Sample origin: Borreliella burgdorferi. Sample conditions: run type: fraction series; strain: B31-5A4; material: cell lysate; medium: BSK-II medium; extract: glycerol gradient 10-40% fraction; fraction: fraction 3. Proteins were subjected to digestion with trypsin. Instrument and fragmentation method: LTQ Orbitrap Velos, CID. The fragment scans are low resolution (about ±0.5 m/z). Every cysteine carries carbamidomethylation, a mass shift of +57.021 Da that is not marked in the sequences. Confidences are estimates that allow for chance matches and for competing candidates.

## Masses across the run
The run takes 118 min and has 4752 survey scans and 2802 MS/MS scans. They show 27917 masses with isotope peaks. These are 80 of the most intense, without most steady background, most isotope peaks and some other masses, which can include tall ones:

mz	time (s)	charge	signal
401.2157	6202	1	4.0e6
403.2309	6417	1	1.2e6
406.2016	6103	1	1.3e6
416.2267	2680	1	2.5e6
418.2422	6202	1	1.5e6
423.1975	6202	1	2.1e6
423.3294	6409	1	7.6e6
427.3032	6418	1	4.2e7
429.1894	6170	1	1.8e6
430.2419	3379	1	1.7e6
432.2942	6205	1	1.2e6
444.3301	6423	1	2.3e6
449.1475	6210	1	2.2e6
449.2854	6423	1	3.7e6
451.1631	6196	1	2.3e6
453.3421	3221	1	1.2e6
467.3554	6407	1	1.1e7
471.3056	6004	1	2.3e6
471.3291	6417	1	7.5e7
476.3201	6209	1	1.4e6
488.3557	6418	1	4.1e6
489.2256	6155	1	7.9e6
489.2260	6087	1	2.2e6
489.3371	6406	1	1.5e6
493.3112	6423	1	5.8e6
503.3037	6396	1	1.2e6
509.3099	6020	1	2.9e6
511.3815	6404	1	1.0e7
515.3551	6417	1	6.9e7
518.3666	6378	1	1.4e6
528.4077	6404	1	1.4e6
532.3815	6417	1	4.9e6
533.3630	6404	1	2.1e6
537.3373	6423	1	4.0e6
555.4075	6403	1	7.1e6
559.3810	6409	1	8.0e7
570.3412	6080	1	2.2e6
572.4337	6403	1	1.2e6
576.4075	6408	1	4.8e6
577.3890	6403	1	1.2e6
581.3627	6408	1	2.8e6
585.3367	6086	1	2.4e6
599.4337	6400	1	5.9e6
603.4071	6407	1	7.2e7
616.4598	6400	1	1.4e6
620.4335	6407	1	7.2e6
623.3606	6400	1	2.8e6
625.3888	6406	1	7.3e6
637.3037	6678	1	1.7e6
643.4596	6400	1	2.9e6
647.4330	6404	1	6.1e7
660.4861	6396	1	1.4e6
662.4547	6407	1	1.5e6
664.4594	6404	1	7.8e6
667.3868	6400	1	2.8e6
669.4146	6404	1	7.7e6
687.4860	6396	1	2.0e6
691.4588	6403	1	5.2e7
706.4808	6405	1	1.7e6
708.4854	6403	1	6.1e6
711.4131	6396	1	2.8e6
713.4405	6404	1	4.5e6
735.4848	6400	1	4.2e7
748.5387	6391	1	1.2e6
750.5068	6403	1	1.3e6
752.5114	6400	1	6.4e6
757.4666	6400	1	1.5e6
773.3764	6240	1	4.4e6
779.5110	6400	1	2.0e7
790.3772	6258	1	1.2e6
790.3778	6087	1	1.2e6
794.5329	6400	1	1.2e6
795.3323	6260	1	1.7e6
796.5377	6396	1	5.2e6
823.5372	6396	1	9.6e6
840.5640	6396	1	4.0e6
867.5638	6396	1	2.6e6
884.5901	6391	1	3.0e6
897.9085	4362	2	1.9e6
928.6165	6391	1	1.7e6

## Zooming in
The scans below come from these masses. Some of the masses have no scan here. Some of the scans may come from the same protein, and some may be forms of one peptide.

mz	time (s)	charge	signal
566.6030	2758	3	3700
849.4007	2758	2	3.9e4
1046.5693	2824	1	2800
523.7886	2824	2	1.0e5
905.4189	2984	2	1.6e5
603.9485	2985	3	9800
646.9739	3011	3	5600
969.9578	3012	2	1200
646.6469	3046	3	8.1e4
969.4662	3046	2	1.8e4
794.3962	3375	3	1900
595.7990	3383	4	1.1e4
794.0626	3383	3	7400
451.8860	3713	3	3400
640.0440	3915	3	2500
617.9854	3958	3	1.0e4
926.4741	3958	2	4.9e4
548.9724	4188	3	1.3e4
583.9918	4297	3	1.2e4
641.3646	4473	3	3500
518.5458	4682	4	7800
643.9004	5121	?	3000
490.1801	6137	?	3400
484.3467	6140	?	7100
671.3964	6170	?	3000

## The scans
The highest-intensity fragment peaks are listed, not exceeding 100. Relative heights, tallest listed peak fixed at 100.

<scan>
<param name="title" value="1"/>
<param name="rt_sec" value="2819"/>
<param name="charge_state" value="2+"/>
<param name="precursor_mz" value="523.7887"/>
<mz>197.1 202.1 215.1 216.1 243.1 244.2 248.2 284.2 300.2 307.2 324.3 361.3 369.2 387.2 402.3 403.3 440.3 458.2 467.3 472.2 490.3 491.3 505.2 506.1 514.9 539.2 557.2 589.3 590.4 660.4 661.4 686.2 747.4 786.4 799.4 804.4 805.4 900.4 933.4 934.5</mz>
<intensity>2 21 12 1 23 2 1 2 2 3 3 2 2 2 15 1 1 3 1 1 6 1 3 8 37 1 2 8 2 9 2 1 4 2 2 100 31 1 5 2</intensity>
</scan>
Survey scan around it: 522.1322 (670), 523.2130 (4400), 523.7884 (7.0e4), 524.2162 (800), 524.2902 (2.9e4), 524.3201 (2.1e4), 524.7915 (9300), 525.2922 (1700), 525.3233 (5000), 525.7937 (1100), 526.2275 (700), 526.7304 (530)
Peptide matches:
1. LEGSAVEITK - secure
Source protein: Outer surface protein A (ospA, P0CL66)
Explained peaks: y8 = 804.4, precursor-H2O^2 = 514.9, y8 isotope = 805.4, b2 = 243.1, a2 = 215.1, y6 = 660.4, y5 = 589.3, y4 = 490.3, y9 = 933.4, y7 = 747.4, b5 = 458.2, y6 isotope = 661.4, b4 = 387.2, y5 isotope = 590.4, b3 = 300.2, y9 isotope = 934.5, y8-H2O = 786.4, y3 = 361.3, b8 = 799.4, y2 = 248.2, y4 isotope = 491.3

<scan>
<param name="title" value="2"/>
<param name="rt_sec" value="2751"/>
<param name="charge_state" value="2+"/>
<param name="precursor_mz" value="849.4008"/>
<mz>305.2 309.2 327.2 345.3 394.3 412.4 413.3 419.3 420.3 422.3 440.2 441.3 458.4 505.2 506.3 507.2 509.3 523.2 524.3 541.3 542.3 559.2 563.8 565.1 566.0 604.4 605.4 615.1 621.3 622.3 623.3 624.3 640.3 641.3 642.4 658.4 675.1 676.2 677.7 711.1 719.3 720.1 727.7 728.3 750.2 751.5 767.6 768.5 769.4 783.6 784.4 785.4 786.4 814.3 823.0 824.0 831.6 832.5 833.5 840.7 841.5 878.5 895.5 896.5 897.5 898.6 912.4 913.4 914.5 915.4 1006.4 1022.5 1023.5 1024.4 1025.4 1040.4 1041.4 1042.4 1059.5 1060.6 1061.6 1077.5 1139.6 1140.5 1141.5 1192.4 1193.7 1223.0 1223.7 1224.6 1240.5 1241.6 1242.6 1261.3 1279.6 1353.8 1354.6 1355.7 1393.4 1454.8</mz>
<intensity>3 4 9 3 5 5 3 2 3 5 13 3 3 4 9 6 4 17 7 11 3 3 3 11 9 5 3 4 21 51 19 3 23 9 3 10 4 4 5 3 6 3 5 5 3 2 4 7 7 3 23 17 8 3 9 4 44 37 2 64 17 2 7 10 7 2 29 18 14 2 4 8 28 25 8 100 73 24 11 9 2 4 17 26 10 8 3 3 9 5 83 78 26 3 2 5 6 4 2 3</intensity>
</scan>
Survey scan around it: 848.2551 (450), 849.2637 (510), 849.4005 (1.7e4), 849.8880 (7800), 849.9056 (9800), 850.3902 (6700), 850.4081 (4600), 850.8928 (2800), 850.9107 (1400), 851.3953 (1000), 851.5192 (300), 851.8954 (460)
Peptide matches:
1. ENTITVQQYDSNGTK - secure
Source protein: Outer surface protein A (ospA, P0CL66)
Explained peaks: y9 = 1040.4, y11 = 1240.5, y11 isotope = 1241.6, y9 isotope = 1041.4, precursor-H2O^2 = 840.7, y8 = 912.4, y9-NH3 = 1023.5, y7 = 784.4, b6-H2O = 640.3, y6 = 621.3, y8 isotope = 913.4, y10 = 1139.6, b8 = 914.5, b4-H2O = 440.2, b9-H2O = 1059.5, b5-H2O = 541.3, b8-H2O = 896.5, b6 = 658.4, b3-H2O = 327.2, y5 = 506.3, b9-H2O isotope = 1060.6, b7 = 786.4, y9-H2O = 1022.5, b7-H2O = 768.5, y8-NH3 = 895.5, y12 = 1353.8, y6-NH3 = 604.4, b9 = 1077.5, b3 = 345.3, b5 = 559.2, y13 = 1454.8, y3 = 305.2, b8 isotope = 915.4, b11 = 1279.6, y4 = 419.3

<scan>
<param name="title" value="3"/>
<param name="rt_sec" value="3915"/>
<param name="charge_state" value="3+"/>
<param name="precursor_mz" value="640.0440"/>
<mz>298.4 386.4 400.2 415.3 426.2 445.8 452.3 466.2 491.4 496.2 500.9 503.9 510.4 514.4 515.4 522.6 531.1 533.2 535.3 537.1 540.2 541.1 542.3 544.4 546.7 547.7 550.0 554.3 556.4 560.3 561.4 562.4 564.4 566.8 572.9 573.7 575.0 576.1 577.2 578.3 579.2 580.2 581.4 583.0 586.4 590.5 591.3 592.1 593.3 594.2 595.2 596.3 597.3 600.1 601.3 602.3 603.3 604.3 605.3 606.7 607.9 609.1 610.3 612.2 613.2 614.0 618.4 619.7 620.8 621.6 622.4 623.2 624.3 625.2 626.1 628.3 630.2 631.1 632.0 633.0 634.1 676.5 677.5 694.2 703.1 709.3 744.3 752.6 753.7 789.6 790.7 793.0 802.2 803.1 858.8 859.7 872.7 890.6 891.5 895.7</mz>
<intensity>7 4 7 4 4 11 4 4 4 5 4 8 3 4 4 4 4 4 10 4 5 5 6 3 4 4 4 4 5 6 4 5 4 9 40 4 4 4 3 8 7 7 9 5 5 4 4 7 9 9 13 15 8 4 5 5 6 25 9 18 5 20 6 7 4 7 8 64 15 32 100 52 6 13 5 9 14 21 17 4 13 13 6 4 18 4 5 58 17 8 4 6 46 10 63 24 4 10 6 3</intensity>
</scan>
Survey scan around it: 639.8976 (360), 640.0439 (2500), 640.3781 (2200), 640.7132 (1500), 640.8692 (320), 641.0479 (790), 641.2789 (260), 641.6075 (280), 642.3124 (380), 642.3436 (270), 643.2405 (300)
Peptide matches:
1. TTLVVKEGTVTLSKNISK - probable
Source protein: Outer surface protein A (ospA, P0CL66)
Explained peaks: y16^2 = 858.8, y14^2 = 752.6, y15^2 = 802.2, y16^3 = 572.9, b12^2 = 621.6, y17^3 = 606.7, y13^2 = 703.1, precursor-H2O^3 = 634.1, y6 = 676.5, y8^2 = 445.8, y8 = 890.6, y15^3 = 535.3, y7 = 789.6, y8 isotope = 891.5, y6 isotope = 677.5, b5 = 514.4, y7 isotope = 790.7, b4 = 415.3

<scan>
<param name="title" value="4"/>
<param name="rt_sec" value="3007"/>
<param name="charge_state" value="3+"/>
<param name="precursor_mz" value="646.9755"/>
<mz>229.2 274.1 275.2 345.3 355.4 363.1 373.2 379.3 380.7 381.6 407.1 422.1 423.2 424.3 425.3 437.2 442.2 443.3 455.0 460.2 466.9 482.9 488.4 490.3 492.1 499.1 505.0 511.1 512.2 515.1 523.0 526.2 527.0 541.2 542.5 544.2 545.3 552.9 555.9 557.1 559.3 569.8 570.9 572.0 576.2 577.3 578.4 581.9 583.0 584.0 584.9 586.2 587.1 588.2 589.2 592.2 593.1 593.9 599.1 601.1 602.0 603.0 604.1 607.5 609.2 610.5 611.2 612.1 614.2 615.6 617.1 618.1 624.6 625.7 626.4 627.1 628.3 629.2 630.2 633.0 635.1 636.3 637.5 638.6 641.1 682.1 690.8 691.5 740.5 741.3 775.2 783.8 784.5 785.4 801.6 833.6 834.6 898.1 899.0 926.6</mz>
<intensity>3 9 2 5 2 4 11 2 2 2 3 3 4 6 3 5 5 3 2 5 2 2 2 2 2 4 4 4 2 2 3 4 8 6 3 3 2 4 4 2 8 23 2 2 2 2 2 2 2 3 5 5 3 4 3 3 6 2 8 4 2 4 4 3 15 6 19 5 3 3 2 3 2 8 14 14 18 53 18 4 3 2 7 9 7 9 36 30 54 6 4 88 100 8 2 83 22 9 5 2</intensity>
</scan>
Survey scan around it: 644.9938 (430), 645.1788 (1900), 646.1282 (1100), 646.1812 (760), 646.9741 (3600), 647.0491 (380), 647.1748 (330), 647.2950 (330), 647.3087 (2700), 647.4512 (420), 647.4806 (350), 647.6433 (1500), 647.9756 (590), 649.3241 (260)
Peptide matches:
1. SGEVSVELN(deam)DTDSSAATKK - probable
Source protein: Outer surface protein A (ospA, P0CL66)
Explained peaks: y15^2 = 783.8, y16^2 = 833.6, y14^2 = 740.5, y13^2 = 690.8, y11^2 = 569.8, y12^2 = 626.4, b4 = 373.2, y17^2 = 898.1, y13-H2O^2 = 682.1, b3 = 274.1, b6 = 559.3, b5 = 460.2, b8 = 801.6

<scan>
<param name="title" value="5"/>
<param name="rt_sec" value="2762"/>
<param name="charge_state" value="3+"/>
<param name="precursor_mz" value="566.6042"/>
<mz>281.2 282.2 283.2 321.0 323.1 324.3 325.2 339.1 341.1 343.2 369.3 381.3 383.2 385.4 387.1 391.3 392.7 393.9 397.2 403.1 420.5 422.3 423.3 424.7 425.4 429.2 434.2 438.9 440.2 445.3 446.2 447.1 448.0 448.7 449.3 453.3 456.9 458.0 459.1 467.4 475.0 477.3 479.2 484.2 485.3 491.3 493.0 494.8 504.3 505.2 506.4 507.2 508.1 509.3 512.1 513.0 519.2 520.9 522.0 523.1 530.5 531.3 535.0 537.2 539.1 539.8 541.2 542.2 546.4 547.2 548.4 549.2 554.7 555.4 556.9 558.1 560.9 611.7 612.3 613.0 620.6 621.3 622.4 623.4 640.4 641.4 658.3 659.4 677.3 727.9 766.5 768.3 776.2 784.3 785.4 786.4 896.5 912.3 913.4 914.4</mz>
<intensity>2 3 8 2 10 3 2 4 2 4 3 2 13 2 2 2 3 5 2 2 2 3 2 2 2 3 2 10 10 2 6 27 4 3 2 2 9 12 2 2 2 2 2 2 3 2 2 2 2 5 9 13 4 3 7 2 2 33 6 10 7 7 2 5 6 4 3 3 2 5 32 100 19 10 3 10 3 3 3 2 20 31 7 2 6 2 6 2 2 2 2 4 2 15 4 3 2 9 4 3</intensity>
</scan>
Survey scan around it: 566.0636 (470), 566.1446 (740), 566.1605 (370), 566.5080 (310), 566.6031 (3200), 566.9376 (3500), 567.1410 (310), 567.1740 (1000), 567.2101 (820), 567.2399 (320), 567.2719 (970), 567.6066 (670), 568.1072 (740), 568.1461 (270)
The same neutral mass as scan 2, at another charge and at about the same time. Recurring here: that scan's b6, y5, y6, y7 and y8.
Peptide matches:
1. ENTITVQQYDSNGTK - secure
Source protein: Outer surface protein A (ospA, P0CL66)
Explained peaks: y9^2 = 520.9, y6 = 621.3, y11^2 = 620.6, y7 = 784.3, b8^2 or b4 = 458.0, b4-H2O = 440.2, y8^2 = 456.9, y5 = 506.4, y8 = 912.3, y6 isotope = 622.4, b6 = 658.3, y7 isotope = 785.4, y8 isotope = 913.4, b5-NH3 = 542.2, b6 isotope = 659.4, y12^2 = 677.3

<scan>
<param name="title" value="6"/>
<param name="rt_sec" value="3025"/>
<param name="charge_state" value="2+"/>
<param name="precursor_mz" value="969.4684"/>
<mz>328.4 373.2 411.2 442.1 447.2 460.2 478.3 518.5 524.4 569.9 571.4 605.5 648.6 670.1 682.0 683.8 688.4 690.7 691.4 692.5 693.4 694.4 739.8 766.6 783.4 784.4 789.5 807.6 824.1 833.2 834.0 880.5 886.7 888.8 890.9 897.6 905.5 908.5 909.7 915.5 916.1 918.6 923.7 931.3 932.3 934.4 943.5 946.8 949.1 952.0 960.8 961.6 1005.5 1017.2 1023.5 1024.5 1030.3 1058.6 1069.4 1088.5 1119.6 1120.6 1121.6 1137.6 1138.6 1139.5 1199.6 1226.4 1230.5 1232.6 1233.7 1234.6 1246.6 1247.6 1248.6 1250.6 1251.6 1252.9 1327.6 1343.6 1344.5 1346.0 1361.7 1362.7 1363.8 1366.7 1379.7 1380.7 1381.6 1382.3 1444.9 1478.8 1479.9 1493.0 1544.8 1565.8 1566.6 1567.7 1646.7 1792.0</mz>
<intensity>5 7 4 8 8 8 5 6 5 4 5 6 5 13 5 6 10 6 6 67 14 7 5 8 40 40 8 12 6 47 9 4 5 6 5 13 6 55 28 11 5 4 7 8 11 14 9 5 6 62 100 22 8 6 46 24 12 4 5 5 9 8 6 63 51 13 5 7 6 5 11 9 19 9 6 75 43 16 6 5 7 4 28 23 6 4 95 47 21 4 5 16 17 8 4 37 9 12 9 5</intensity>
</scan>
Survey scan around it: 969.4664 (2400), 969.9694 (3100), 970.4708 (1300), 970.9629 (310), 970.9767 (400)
Relative to scan 4, the neutral mass is about 0.98 Da lighter. The peaks in common include scan 4's b4, b5, y16^2 and y17^2.
Peptide matches:
1. SGEVSVELNDTDSSAATKK - secure
Source protein: Outer surface protein A (ospA, P0CL66)
Explained peaks: precursor-H2O^2 = 960.8, y13 = 1379.7, y12 = 1250.6, y7 = 692.5, y11 = 1137.6, y9 = 908.5, y11 isotope = 1138.6, y16^2 = 833.2, y13 isotope = 1380.7, y10 = 1023.5, y12 isotope = 1251.6, b8-H2O or y15^2 = 783.4, y15 = 1565.8, y9 isotope = 909.7, y13-H2O = 1361.7, y10 isotope = 1024.5, b12 = 1246.6, y14 isotope = 1479.9, y14 = 1478.8, y7 isotope = 693.4, y17^2 = 897.6, y8 = 807.6, b9 = 915.5, b7 = 688.4, b12 isotope = 1247.6, y11-H2O = 1119.6, y15 isotope = 1566.6, b17-NH3 = 1646.7, b5-H2O = 442.1, y10-H2O = 1005.5, y4 = 447.2, y8-H2O = 789.5, b5 = 460.2, b4 = 373.2, y6 = 605.5, y5 = 518.5, b18 = 1792.0, y12-H2O = 1232.6

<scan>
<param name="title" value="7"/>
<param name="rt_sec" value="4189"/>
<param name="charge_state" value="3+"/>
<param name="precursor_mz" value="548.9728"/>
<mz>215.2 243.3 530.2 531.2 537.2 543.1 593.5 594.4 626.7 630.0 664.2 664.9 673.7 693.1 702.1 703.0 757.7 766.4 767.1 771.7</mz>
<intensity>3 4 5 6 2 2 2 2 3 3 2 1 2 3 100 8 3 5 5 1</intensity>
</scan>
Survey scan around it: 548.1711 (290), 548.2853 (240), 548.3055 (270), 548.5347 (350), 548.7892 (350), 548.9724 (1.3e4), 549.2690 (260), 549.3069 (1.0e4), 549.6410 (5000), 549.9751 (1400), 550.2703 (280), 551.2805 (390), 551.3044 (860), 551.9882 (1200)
Peptide matches:
1. LEGSAVEITKLDEIK - uncertain
2. LEGSAVEITKLDELK - uncertain
The sequence fits with Ile and with Leu.
Source protein: Outer surface protein A (ospA, P0CL66)
Explained peaks (best match): y13^2 = 702.1, y14^2 = 766.4, a2 = 215.2, y11^2 = 630.0, precursor-H2O^3 = 543.1

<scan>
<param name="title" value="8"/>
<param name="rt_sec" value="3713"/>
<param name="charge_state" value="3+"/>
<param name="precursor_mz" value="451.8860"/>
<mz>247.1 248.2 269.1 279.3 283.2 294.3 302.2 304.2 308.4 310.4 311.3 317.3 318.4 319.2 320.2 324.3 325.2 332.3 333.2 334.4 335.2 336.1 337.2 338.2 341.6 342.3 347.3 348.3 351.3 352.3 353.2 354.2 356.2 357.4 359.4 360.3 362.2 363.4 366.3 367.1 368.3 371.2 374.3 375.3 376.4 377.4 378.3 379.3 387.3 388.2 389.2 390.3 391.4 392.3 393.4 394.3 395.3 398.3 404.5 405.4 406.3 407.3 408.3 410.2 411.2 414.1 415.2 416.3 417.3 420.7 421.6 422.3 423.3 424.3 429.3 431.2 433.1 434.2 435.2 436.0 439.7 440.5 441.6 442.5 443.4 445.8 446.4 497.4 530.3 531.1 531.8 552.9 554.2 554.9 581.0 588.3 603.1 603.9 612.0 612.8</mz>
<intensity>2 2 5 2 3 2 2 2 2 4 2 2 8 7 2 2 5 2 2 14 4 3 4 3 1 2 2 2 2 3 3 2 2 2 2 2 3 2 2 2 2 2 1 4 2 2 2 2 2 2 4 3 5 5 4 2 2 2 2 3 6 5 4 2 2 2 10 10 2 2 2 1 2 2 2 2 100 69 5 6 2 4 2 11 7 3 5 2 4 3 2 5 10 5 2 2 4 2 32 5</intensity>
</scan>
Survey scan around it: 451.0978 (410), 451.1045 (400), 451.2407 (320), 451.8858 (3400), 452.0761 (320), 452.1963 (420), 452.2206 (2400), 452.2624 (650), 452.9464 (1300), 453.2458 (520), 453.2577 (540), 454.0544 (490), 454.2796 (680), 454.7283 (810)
Peptide matches:
1. MDNDEIFSKVR - probable
Source protein: Acyl carrier protein (acpP, O51647)
Explained peaks: b7^2 = 433.1, y10^2 = 612.0, y9^2 = 554.2

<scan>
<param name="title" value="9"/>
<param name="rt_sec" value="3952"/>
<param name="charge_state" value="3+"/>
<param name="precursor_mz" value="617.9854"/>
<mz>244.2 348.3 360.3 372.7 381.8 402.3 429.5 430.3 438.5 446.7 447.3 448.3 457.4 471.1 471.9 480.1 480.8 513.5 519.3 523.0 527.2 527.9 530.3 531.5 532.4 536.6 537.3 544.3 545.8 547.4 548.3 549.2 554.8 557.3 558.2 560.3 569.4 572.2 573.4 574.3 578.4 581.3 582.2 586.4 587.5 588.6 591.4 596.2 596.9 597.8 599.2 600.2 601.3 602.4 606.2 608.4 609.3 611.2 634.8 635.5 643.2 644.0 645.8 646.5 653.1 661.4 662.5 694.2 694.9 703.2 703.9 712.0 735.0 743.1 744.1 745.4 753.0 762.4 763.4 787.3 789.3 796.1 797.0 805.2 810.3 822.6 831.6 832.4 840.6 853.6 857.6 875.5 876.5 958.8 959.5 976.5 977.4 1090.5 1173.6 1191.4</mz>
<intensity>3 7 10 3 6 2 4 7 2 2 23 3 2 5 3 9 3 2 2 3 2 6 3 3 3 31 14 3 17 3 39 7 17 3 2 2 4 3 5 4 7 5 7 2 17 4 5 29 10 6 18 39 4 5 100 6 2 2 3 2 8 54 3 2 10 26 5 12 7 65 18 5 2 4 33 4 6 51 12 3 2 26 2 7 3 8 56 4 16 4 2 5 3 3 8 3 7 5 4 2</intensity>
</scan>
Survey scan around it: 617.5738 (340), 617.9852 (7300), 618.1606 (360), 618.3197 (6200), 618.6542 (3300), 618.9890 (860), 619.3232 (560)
Peptide matches:
1. TAAWNSGTSTLTITVNSK - secure
Source protein: Outer surface protein A (ospA, P0CL66)
Explained peaks: y16-H2O^2 = 831.6, b13-H2O^2 = 644.0, y7 = 762.4, y5 = 548.3, b15-H2O^2 = 744.1, b11-H2O^2 = 536.6, b12^2 = 596.2, y6 = 661.4, y15-H2O^2 = 796.1, y4 = 447.3, b11^2 = 545.8, b12-H2O^2 = 587.5, y16^2 = 840.6, y7 isotope = 763.4, b13^2 = 653.1, y9-H2O^2 or b10-H2O^2 = 480.1, b10-H2O or y9-NH3 = 959.5, y5 isotope = 549.2, y3 = 348.3, b10 = 977.4, y6 isotope = 662.5, y8 = 875.5, b11 = 1090.5, y14^2 = 712.0, y4 isotope = 448.3, b5 = 544.3, b3 = 244.2, y9 = 976.5, b8 = 789.3

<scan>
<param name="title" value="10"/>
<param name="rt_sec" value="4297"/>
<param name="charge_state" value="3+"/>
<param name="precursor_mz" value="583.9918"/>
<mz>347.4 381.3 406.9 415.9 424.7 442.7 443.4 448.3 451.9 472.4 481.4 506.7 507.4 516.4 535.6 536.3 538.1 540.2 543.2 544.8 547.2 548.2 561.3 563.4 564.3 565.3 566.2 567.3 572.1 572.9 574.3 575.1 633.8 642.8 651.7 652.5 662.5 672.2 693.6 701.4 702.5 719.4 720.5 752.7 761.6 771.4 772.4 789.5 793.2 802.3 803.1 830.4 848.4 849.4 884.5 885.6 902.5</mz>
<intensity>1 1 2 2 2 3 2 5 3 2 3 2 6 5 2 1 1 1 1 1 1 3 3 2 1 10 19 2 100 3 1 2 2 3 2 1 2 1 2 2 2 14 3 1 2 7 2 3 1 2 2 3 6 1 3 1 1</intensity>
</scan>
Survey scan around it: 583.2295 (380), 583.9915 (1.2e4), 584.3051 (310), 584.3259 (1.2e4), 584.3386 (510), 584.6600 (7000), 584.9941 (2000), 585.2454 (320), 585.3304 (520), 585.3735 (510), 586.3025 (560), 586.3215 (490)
Peptide matches:
1. EVLKGYVLEGTLTAEK - secure
Source protein: Outer surface protein A (ospA, P0CL66)
Explained peaks: y7 = 719.4, b7-H2O = 771.4, y4 = 448.3, b9^2 = 516.4, y5 = 561.3, y7 isotope = 720.5, y9^2 = 481.4, b8^2 = 451.9, b8-H2O = 884.5, b7 = 789.5, y7-H2O = 701.4, y6 = 662.5, y14^2 = 761.6, b7-H2O isotope = 772.4, b8-H2O isotope = 885.6

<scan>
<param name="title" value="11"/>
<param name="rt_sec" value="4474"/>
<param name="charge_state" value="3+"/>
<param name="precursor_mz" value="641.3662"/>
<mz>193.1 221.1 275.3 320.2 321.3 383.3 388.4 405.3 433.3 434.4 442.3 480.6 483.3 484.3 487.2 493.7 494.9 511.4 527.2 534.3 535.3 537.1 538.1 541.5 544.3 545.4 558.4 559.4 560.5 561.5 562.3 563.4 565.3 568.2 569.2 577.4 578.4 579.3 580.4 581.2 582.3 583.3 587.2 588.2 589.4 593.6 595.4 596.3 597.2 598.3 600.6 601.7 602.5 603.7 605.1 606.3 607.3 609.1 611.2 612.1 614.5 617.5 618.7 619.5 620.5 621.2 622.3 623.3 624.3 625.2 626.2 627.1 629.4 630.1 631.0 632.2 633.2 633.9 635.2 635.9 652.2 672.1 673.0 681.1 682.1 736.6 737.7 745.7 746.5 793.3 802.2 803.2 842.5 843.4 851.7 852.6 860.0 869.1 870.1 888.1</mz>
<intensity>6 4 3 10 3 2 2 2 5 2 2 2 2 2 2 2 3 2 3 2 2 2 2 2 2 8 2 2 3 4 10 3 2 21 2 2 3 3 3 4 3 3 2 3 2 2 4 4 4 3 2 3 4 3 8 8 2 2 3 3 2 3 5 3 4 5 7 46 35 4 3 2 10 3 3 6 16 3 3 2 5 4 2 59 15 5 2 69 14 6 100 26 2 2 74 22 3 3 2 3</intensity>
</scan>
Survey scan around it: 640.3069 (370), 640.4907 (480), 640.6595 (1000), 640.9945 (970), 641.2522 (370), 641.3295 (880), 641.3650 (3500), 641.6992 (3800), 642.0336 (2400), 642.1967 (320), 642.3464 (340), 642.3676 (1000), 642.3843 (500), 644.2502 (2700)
Peptide matches:
1. GYVLEGTLTAEKTTLVVK - secure
Source protein: Outer surface protein A (ospA, P0CL66)
Explained peaks: y15^2 = 802.2, y16^2 = 851.7, y14^2 = 745.7, y13^2 = 681.1, b12-H2O^2 or b12-NH3^2 = 623.3, b11^2 or y16^3 = 568.2, b5 = 562.3, b3 = 320.2, b4 = 433.3, b2 = 221.1, b5 isotope = 563.4, y5 = 559.4, b4 isotope = 434.4

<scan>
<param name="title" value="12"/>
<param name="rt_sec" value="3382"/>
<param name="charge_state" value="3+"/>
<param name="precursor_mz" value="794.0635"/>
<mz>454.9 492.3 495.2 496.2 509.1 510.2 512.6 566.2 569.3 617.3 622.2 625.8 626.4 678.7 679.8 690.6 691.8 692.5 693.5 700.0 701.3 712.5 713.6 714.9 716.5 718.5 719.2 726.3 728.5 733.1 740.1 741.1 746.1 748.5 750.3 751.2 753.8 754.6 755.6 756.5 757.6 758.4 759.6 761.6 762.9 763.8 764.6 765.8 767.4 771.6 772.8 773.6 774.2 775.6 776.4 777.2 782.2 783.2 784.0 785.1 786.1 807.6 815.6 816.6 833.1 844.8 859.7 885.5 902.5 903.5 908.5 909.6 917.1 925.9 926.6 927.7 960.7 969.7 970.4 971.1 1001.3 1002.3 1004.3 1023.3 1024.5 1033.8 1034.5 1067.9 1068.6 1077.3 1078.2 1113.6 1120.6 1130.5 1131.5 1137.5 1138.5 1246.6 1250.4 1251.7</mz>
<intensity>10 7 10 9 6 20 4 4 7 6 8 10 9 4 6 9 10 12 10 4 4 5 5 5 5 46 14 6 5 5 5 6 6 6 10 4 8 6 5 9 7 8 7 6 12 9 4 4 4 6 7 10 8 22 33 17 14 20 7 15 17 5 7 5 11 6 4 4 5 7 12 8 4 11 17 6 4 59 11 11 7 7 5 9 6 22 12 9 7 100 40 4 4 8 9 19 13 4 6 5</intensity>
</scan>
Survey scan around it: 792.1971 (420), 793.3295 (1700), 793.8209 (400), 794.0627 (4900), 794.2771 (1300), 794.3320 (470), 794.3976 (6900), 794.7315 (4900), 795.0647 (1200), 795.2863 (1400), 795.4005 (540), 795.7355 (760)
Against scan 6, the neutral mass is about 442.25 Da heavier. Shared peaks include that scan's y7, y9, y11 and y16^2. Shifted by that mass: that scan's b4 to 815.6 (b8 here), b5 to 902.5 (b9 here), b7 to 1130.5 (b11 here).
Peptide matches:
1. NISKSGEVSVELNDTDSSAATKK - secure
Source protein: Outer surface protein A (ospA, P0CL66)
Explained peaks: y21^2 = 1077.3, y19^2 = 969.7, y21^3 = 718.5, y20^2 = 1033.8, y11 = 1137.5, y11 isotope = 1138.5, y7 = 692.5, y9 = 908.5, y16^2 = 833.1, y18^2 = 925.9, y12^2 = 625.8, y9^2 or y13-H2O^3 = 454.9, y13^2 = 690.6, b11 = 1130.5, y9 isotope = 909.6, b8 = 815.6, b9 = 902.5, b7 = 716.5, b8 isotope = 816.6

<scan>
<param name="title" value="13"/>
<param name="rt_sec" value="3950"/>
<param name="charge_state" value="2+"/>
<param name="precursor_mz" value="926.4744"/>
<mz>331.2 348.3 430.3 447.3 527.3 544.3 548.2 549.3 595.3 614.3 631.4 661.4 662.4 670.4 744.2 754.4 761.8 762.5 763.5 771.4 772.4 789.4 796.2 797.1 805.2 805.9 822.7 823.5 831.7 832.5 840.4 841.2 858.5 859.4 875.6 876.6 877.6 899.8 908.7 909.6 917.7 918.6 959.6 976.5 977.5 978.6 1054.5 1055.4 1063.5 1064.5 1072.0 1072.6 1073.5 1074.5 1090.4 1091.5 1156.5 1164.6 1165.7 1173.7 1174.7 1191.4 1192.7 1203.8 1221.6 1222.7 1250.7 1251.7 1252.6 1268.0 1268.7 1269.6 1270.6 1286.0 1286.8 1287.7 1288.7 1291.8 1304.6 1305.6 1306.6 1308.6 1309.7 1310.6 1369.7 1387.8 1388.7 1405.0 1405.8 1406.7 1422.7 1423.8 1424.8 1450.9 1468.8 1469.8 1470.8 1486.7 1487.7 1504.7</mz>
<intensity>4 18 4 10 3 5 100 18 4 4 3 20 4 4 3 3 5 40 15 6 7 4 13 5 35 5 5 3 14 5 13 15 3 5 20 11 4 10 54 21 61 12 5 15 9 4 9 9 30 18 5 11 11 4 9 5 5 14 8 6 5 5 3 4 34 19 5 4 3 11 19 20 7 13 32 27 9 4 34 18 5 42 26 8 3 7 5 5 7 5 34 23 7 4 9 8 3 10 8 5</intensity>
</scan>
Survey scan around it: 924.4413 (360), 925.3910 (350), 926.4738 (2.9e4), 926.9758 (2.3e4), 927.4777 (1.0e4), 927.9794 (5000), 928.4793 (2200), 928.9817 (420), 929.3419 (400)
Same neutral mass as scan 9, in a different charge state and at about the same time. Recurring here: that scan's y3, y4, y5, y6, y7, y8, y9 and y16^2.
Peptide matches:
1. TAAWNSGTSTLTITVNSK - secure
Source protein: Outer surface protein A (ospA, P0CL66)
Explained peaks: y5 = 548.2, precursor-H2O^2 = 917.7, y13 = 1308.6, y7 = 762.5, y15^2 = 805.2, b13 = 1304.6, y14 = 1422.7, y12 = 1221.6, y10 = 1063.5, y13 isotope = 1309.7, y14 isotope = 1423.8, y6 = 661.4, y8 = 875.6, y12 isotope = 1222.7, b13 isotope = 1305.6, y10 isotope = 1064.5, y5 isotope = 549.3, y3 = 348.3, y9 = 976.5, y7 isotope = 763.5, y11 = 1164.6, y16^2 = 840.4, b11-NH3 = 1073.5, b11-H2O = 1072.6, y8 isotope = 876.6, y4 = 447.3, b15-H2O = 1486.7, b11 = 1090.4, y11 isotope = 1165.7, b14-H2O = 1387.8, b8-NH3 = 772.4, b8-H2O = 771.4, b12 = 1191.4, b15 = 1504.7, b5 = 544.3, b11 isotope = 1091.5, b9-NH3 = 859.4, b6-NH3 = 614.3, y6 isotope = 662.4, b11-NH3 isotope = 1074.5, b8 = 789.4, b7-H2O = 670.4, b6 = 631.4, b5-NH3 = 527.3

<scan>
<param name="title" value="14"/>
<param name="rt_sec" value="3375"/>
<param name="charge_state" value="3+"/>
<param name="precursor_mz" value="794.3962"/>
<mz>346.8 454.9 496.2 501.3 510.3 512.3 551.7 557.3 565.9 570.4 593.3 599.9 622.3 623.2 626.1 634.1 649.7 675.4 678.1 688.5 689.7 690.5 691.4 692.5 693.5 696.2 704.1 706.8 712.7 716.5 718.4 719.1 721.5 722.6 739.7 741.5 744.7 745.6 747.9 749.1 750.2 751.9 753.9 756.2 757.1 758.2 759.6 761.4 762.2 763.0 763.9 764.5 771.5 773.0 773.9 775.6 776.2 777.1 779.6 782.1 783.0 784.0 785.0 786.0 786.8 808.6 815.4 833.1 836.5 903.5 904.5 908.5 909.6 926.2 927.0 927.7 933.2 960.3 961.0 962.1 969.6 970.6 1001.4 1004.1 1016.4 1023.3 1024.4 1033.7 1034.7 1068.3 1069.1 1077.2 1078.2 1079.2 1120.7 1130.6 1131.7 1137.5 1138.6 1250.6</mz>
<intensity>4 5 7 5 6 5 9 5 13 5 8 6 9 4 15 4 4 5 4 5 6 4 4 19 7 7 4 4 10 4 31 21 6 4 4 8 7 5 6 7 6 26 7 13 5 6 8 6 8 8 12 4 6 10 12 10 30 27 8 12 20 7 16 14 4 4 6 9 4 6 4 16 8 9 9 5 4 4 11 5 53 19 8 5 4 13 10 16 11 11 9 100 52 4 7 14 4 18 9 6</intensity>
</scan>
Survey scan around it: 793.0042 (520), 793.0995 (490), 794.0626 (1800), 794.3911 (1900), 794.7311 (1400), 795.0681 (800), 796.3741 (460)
Peptide matches:
1. NISKSGEVSVELNDTDSSAATKK selected as M+1 - probable
Source protein: Outer surface protein A (ospA, P0CL66)
Explained peaks: y21^2 = 1077.2, y19^2 = 969.6, y21^3 = 718.4, y7 = 692.5, y11 = 1137.5, y20^2 = 1033.7, y9 = 908.5, y12^2 = 626.1, b11 = 1130.6, y22^3 = 756.2, b11^2 = 565.9, y11 isotope = 1138.6, y18^2 = 926.2, b12^2 = 622.3, y16^2 = 833.1, y9 isotope = 909.6, y7 isotope = 693.5, b8 = 815.4, y12 = 1250.6, y7-NH3 = 675.4, b11 isotope = 1131.7, b7 = 716.5

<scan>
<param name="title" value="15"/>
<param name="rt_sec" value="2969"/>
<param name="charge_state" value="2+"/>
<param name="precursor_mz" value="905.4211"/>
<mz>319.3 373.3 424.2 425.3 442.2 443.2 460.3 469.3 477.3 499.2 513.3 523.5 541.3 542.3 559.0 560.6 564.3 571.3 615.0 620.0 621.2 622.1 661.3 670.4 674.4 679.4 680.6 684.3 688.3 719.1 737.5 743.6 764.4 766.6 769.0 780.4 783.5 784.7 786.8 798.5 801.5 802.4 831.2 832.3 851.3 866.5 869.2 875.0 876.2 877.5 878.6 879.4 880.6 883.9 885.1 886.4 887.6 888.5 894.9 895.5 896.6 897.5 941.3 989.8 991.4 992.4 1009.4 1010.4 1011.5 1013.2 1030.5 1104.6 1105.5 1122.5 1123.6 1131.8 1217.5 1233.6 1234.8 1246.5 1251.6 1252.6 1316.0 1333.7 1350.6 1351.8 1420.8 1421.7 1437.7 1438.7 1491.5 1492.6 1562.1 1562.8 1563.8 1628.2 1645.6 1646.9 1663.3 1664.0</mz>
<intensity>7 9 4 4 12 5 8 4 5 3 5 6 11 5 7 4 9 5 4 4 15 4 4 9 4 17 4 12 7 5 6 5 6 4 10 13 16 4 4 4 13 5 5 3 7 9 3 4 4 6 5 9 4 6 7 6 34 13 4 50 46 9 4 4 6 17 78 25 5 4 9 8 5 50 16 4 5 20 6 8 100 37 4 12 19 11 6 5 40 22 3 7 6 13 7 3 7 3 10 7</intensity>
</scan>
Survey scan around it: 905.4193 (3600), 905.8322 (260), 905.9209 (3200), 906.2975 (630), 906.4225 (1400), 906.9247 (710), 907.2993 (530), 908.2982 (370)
Against scan 6, the neutral mass is about 128.09 Da lighter. Shared peaks include that scan's b7 and b12. Moved by the same mass: scan 6's y4 to 319.3 (y3 here), y6 to 477.3 (y5 here), y7 to 564.3 (y6 here), y8 to 679.4 (y7 here), y9 to 780.4 (y8 here).
Peptide matches:
1. SGEVSVELNDTDSSAATK - secure
Source protein: Outer surface protein A (ospA, P0CL66)
Explained peaks: y12 = 1251.6, y10 = 1009.4, y9 = 895.5, y11 = 1122.5, y14 = 1437.7, y12 isotope = 1252.6, y10 isotope = 1010.4, y14 isotope = 1438.7, y12-H2O = 1233.6, y13 = 1350.6, y7 = 679.4, y10-NH3 = 992.4, b8-H2O = 783.5, y11 isotope = 1123.6, b8 = 801.5, b16 = 1562.8, y8 = 780.4, b13 or y13-NH3 = 1333.7, b5-H2O = 442.2, b6-H2O = 541.3, y13 isotope = 1351.8, y15^2 = 769.0, b10 = 1030.5, b7-H2O = 670.4, b4 or y4-NH3 = 373.3, y6 = 564.3, y11-H2O = 1104.6, b12 = 1246.5, b16 isotope = 1563.8, y3 = 319.3, b7 = 688.3, y10-H2O = 991.4, y9-H2O = 877.5, b8 isotope = 802.4, y5 = 477.3, b6-H2O isotope = 542.3, y7-H2O = 661.3, b8-H2O isotope = 784.7

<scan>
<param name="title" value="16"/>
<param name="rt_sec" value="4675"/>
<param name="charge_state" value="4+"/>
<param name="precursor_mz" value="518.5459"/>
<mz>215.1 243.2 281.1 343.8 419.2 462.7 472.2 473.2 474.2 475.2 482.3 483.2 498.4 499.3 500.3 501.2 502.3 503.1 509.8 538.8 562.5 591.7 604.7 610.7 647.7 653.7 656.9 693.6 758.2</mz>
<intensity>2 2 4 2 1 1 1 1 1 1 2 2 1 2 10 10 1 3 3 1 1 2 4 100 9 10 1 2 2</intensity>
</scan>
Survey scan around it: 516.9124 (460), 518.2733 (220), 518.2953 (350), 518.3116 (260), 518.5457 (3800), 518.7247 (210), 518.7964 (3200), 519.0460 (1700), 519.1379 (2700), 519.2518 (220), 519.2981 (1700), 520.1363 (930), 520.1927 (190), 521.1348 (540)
Peptide matches:
1. LEGSAVEITKLDEIKNALK - uncertain
2. LEGSAVEITKLDELKNALK - uncertain
The sequence fits with Ile and with Leu.
Source protein: Outer surface protein A (ospA, P0CL66)
Explained peaks (best match): y17^3 = 610.7, y18^3 = 653.7, y18-H2O^3 or y18-NH3^3 = 647.7, b2 = 243.2, a2 = 215.1

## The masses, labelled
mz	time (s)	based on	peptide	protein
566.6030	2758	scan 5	ENTITVQQYDSNGTK	ospA
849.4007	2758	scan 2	ENTITVQQYDSNGTK	ospA
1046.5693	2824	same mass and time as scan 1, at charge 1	LEGSAVEITK	ospA
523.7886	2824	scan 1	LEGSAVEITK	ospA
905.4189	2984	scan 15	SGEVSVELNDTDSSAATK	ospA
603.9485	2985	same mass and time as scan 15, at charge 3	SGEVSVELNDTDSSAATK	ospA
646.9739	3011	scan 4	SGEVSVELN(deam)DTDSSAATKK	ospA
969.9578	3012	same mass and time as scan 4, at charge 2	SGEVSVELN(deam)DTDSSAATKK	ospA
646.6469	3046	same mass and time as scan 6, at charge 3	SGEVSVELNDTDSSAATKK	ospA
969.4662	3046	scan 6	SGEVSVELNDTDSSAATKK	ospA
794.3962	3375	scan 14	NISKSGEVSVELNDTDSSAATKK selected as M+1	ospA
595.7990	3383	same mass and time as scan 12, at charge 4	NISKSGEVSVELNDTDSSAATKK	ospA
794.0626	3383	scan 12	NISKSGEVSVELNDTDSSAATKK	ospA
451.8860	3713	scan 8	MDNDEIFSKVR	acpP
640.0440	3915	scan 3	TTLVVKEGTVTLSKNISK	ospA
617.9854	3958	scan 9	TAAWNSGTSTLTITVNSK	ospA
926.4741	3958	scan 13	TAAWNSGTSTLTITVNSK	ospA
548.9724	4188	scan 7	LEGSAVEITKLDEIK (I or L uncertain)	ospA
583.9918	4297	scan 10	EVLKGYVLEGTLTAEK	ospA
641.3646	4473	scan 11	GYVLEGTLTAEKTTLVVK	ospA
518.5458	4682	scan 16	LEGSAVEITKLDEIKNALK (I or L uncertain)	ospA
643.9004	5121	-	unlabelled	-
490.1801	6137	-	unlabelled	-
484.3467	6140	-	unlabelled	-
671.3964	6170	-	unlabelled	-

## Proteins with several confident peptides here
- Scans 1, 2, 3, 4, 5, 6, 7, 9, 10, 11, 12, 13, 14, 15 and 16: 11 peptides of Outer surface protein A (ospA, P0CL66). These scans cover residues 160-230 and 240-273 of its 273 residues.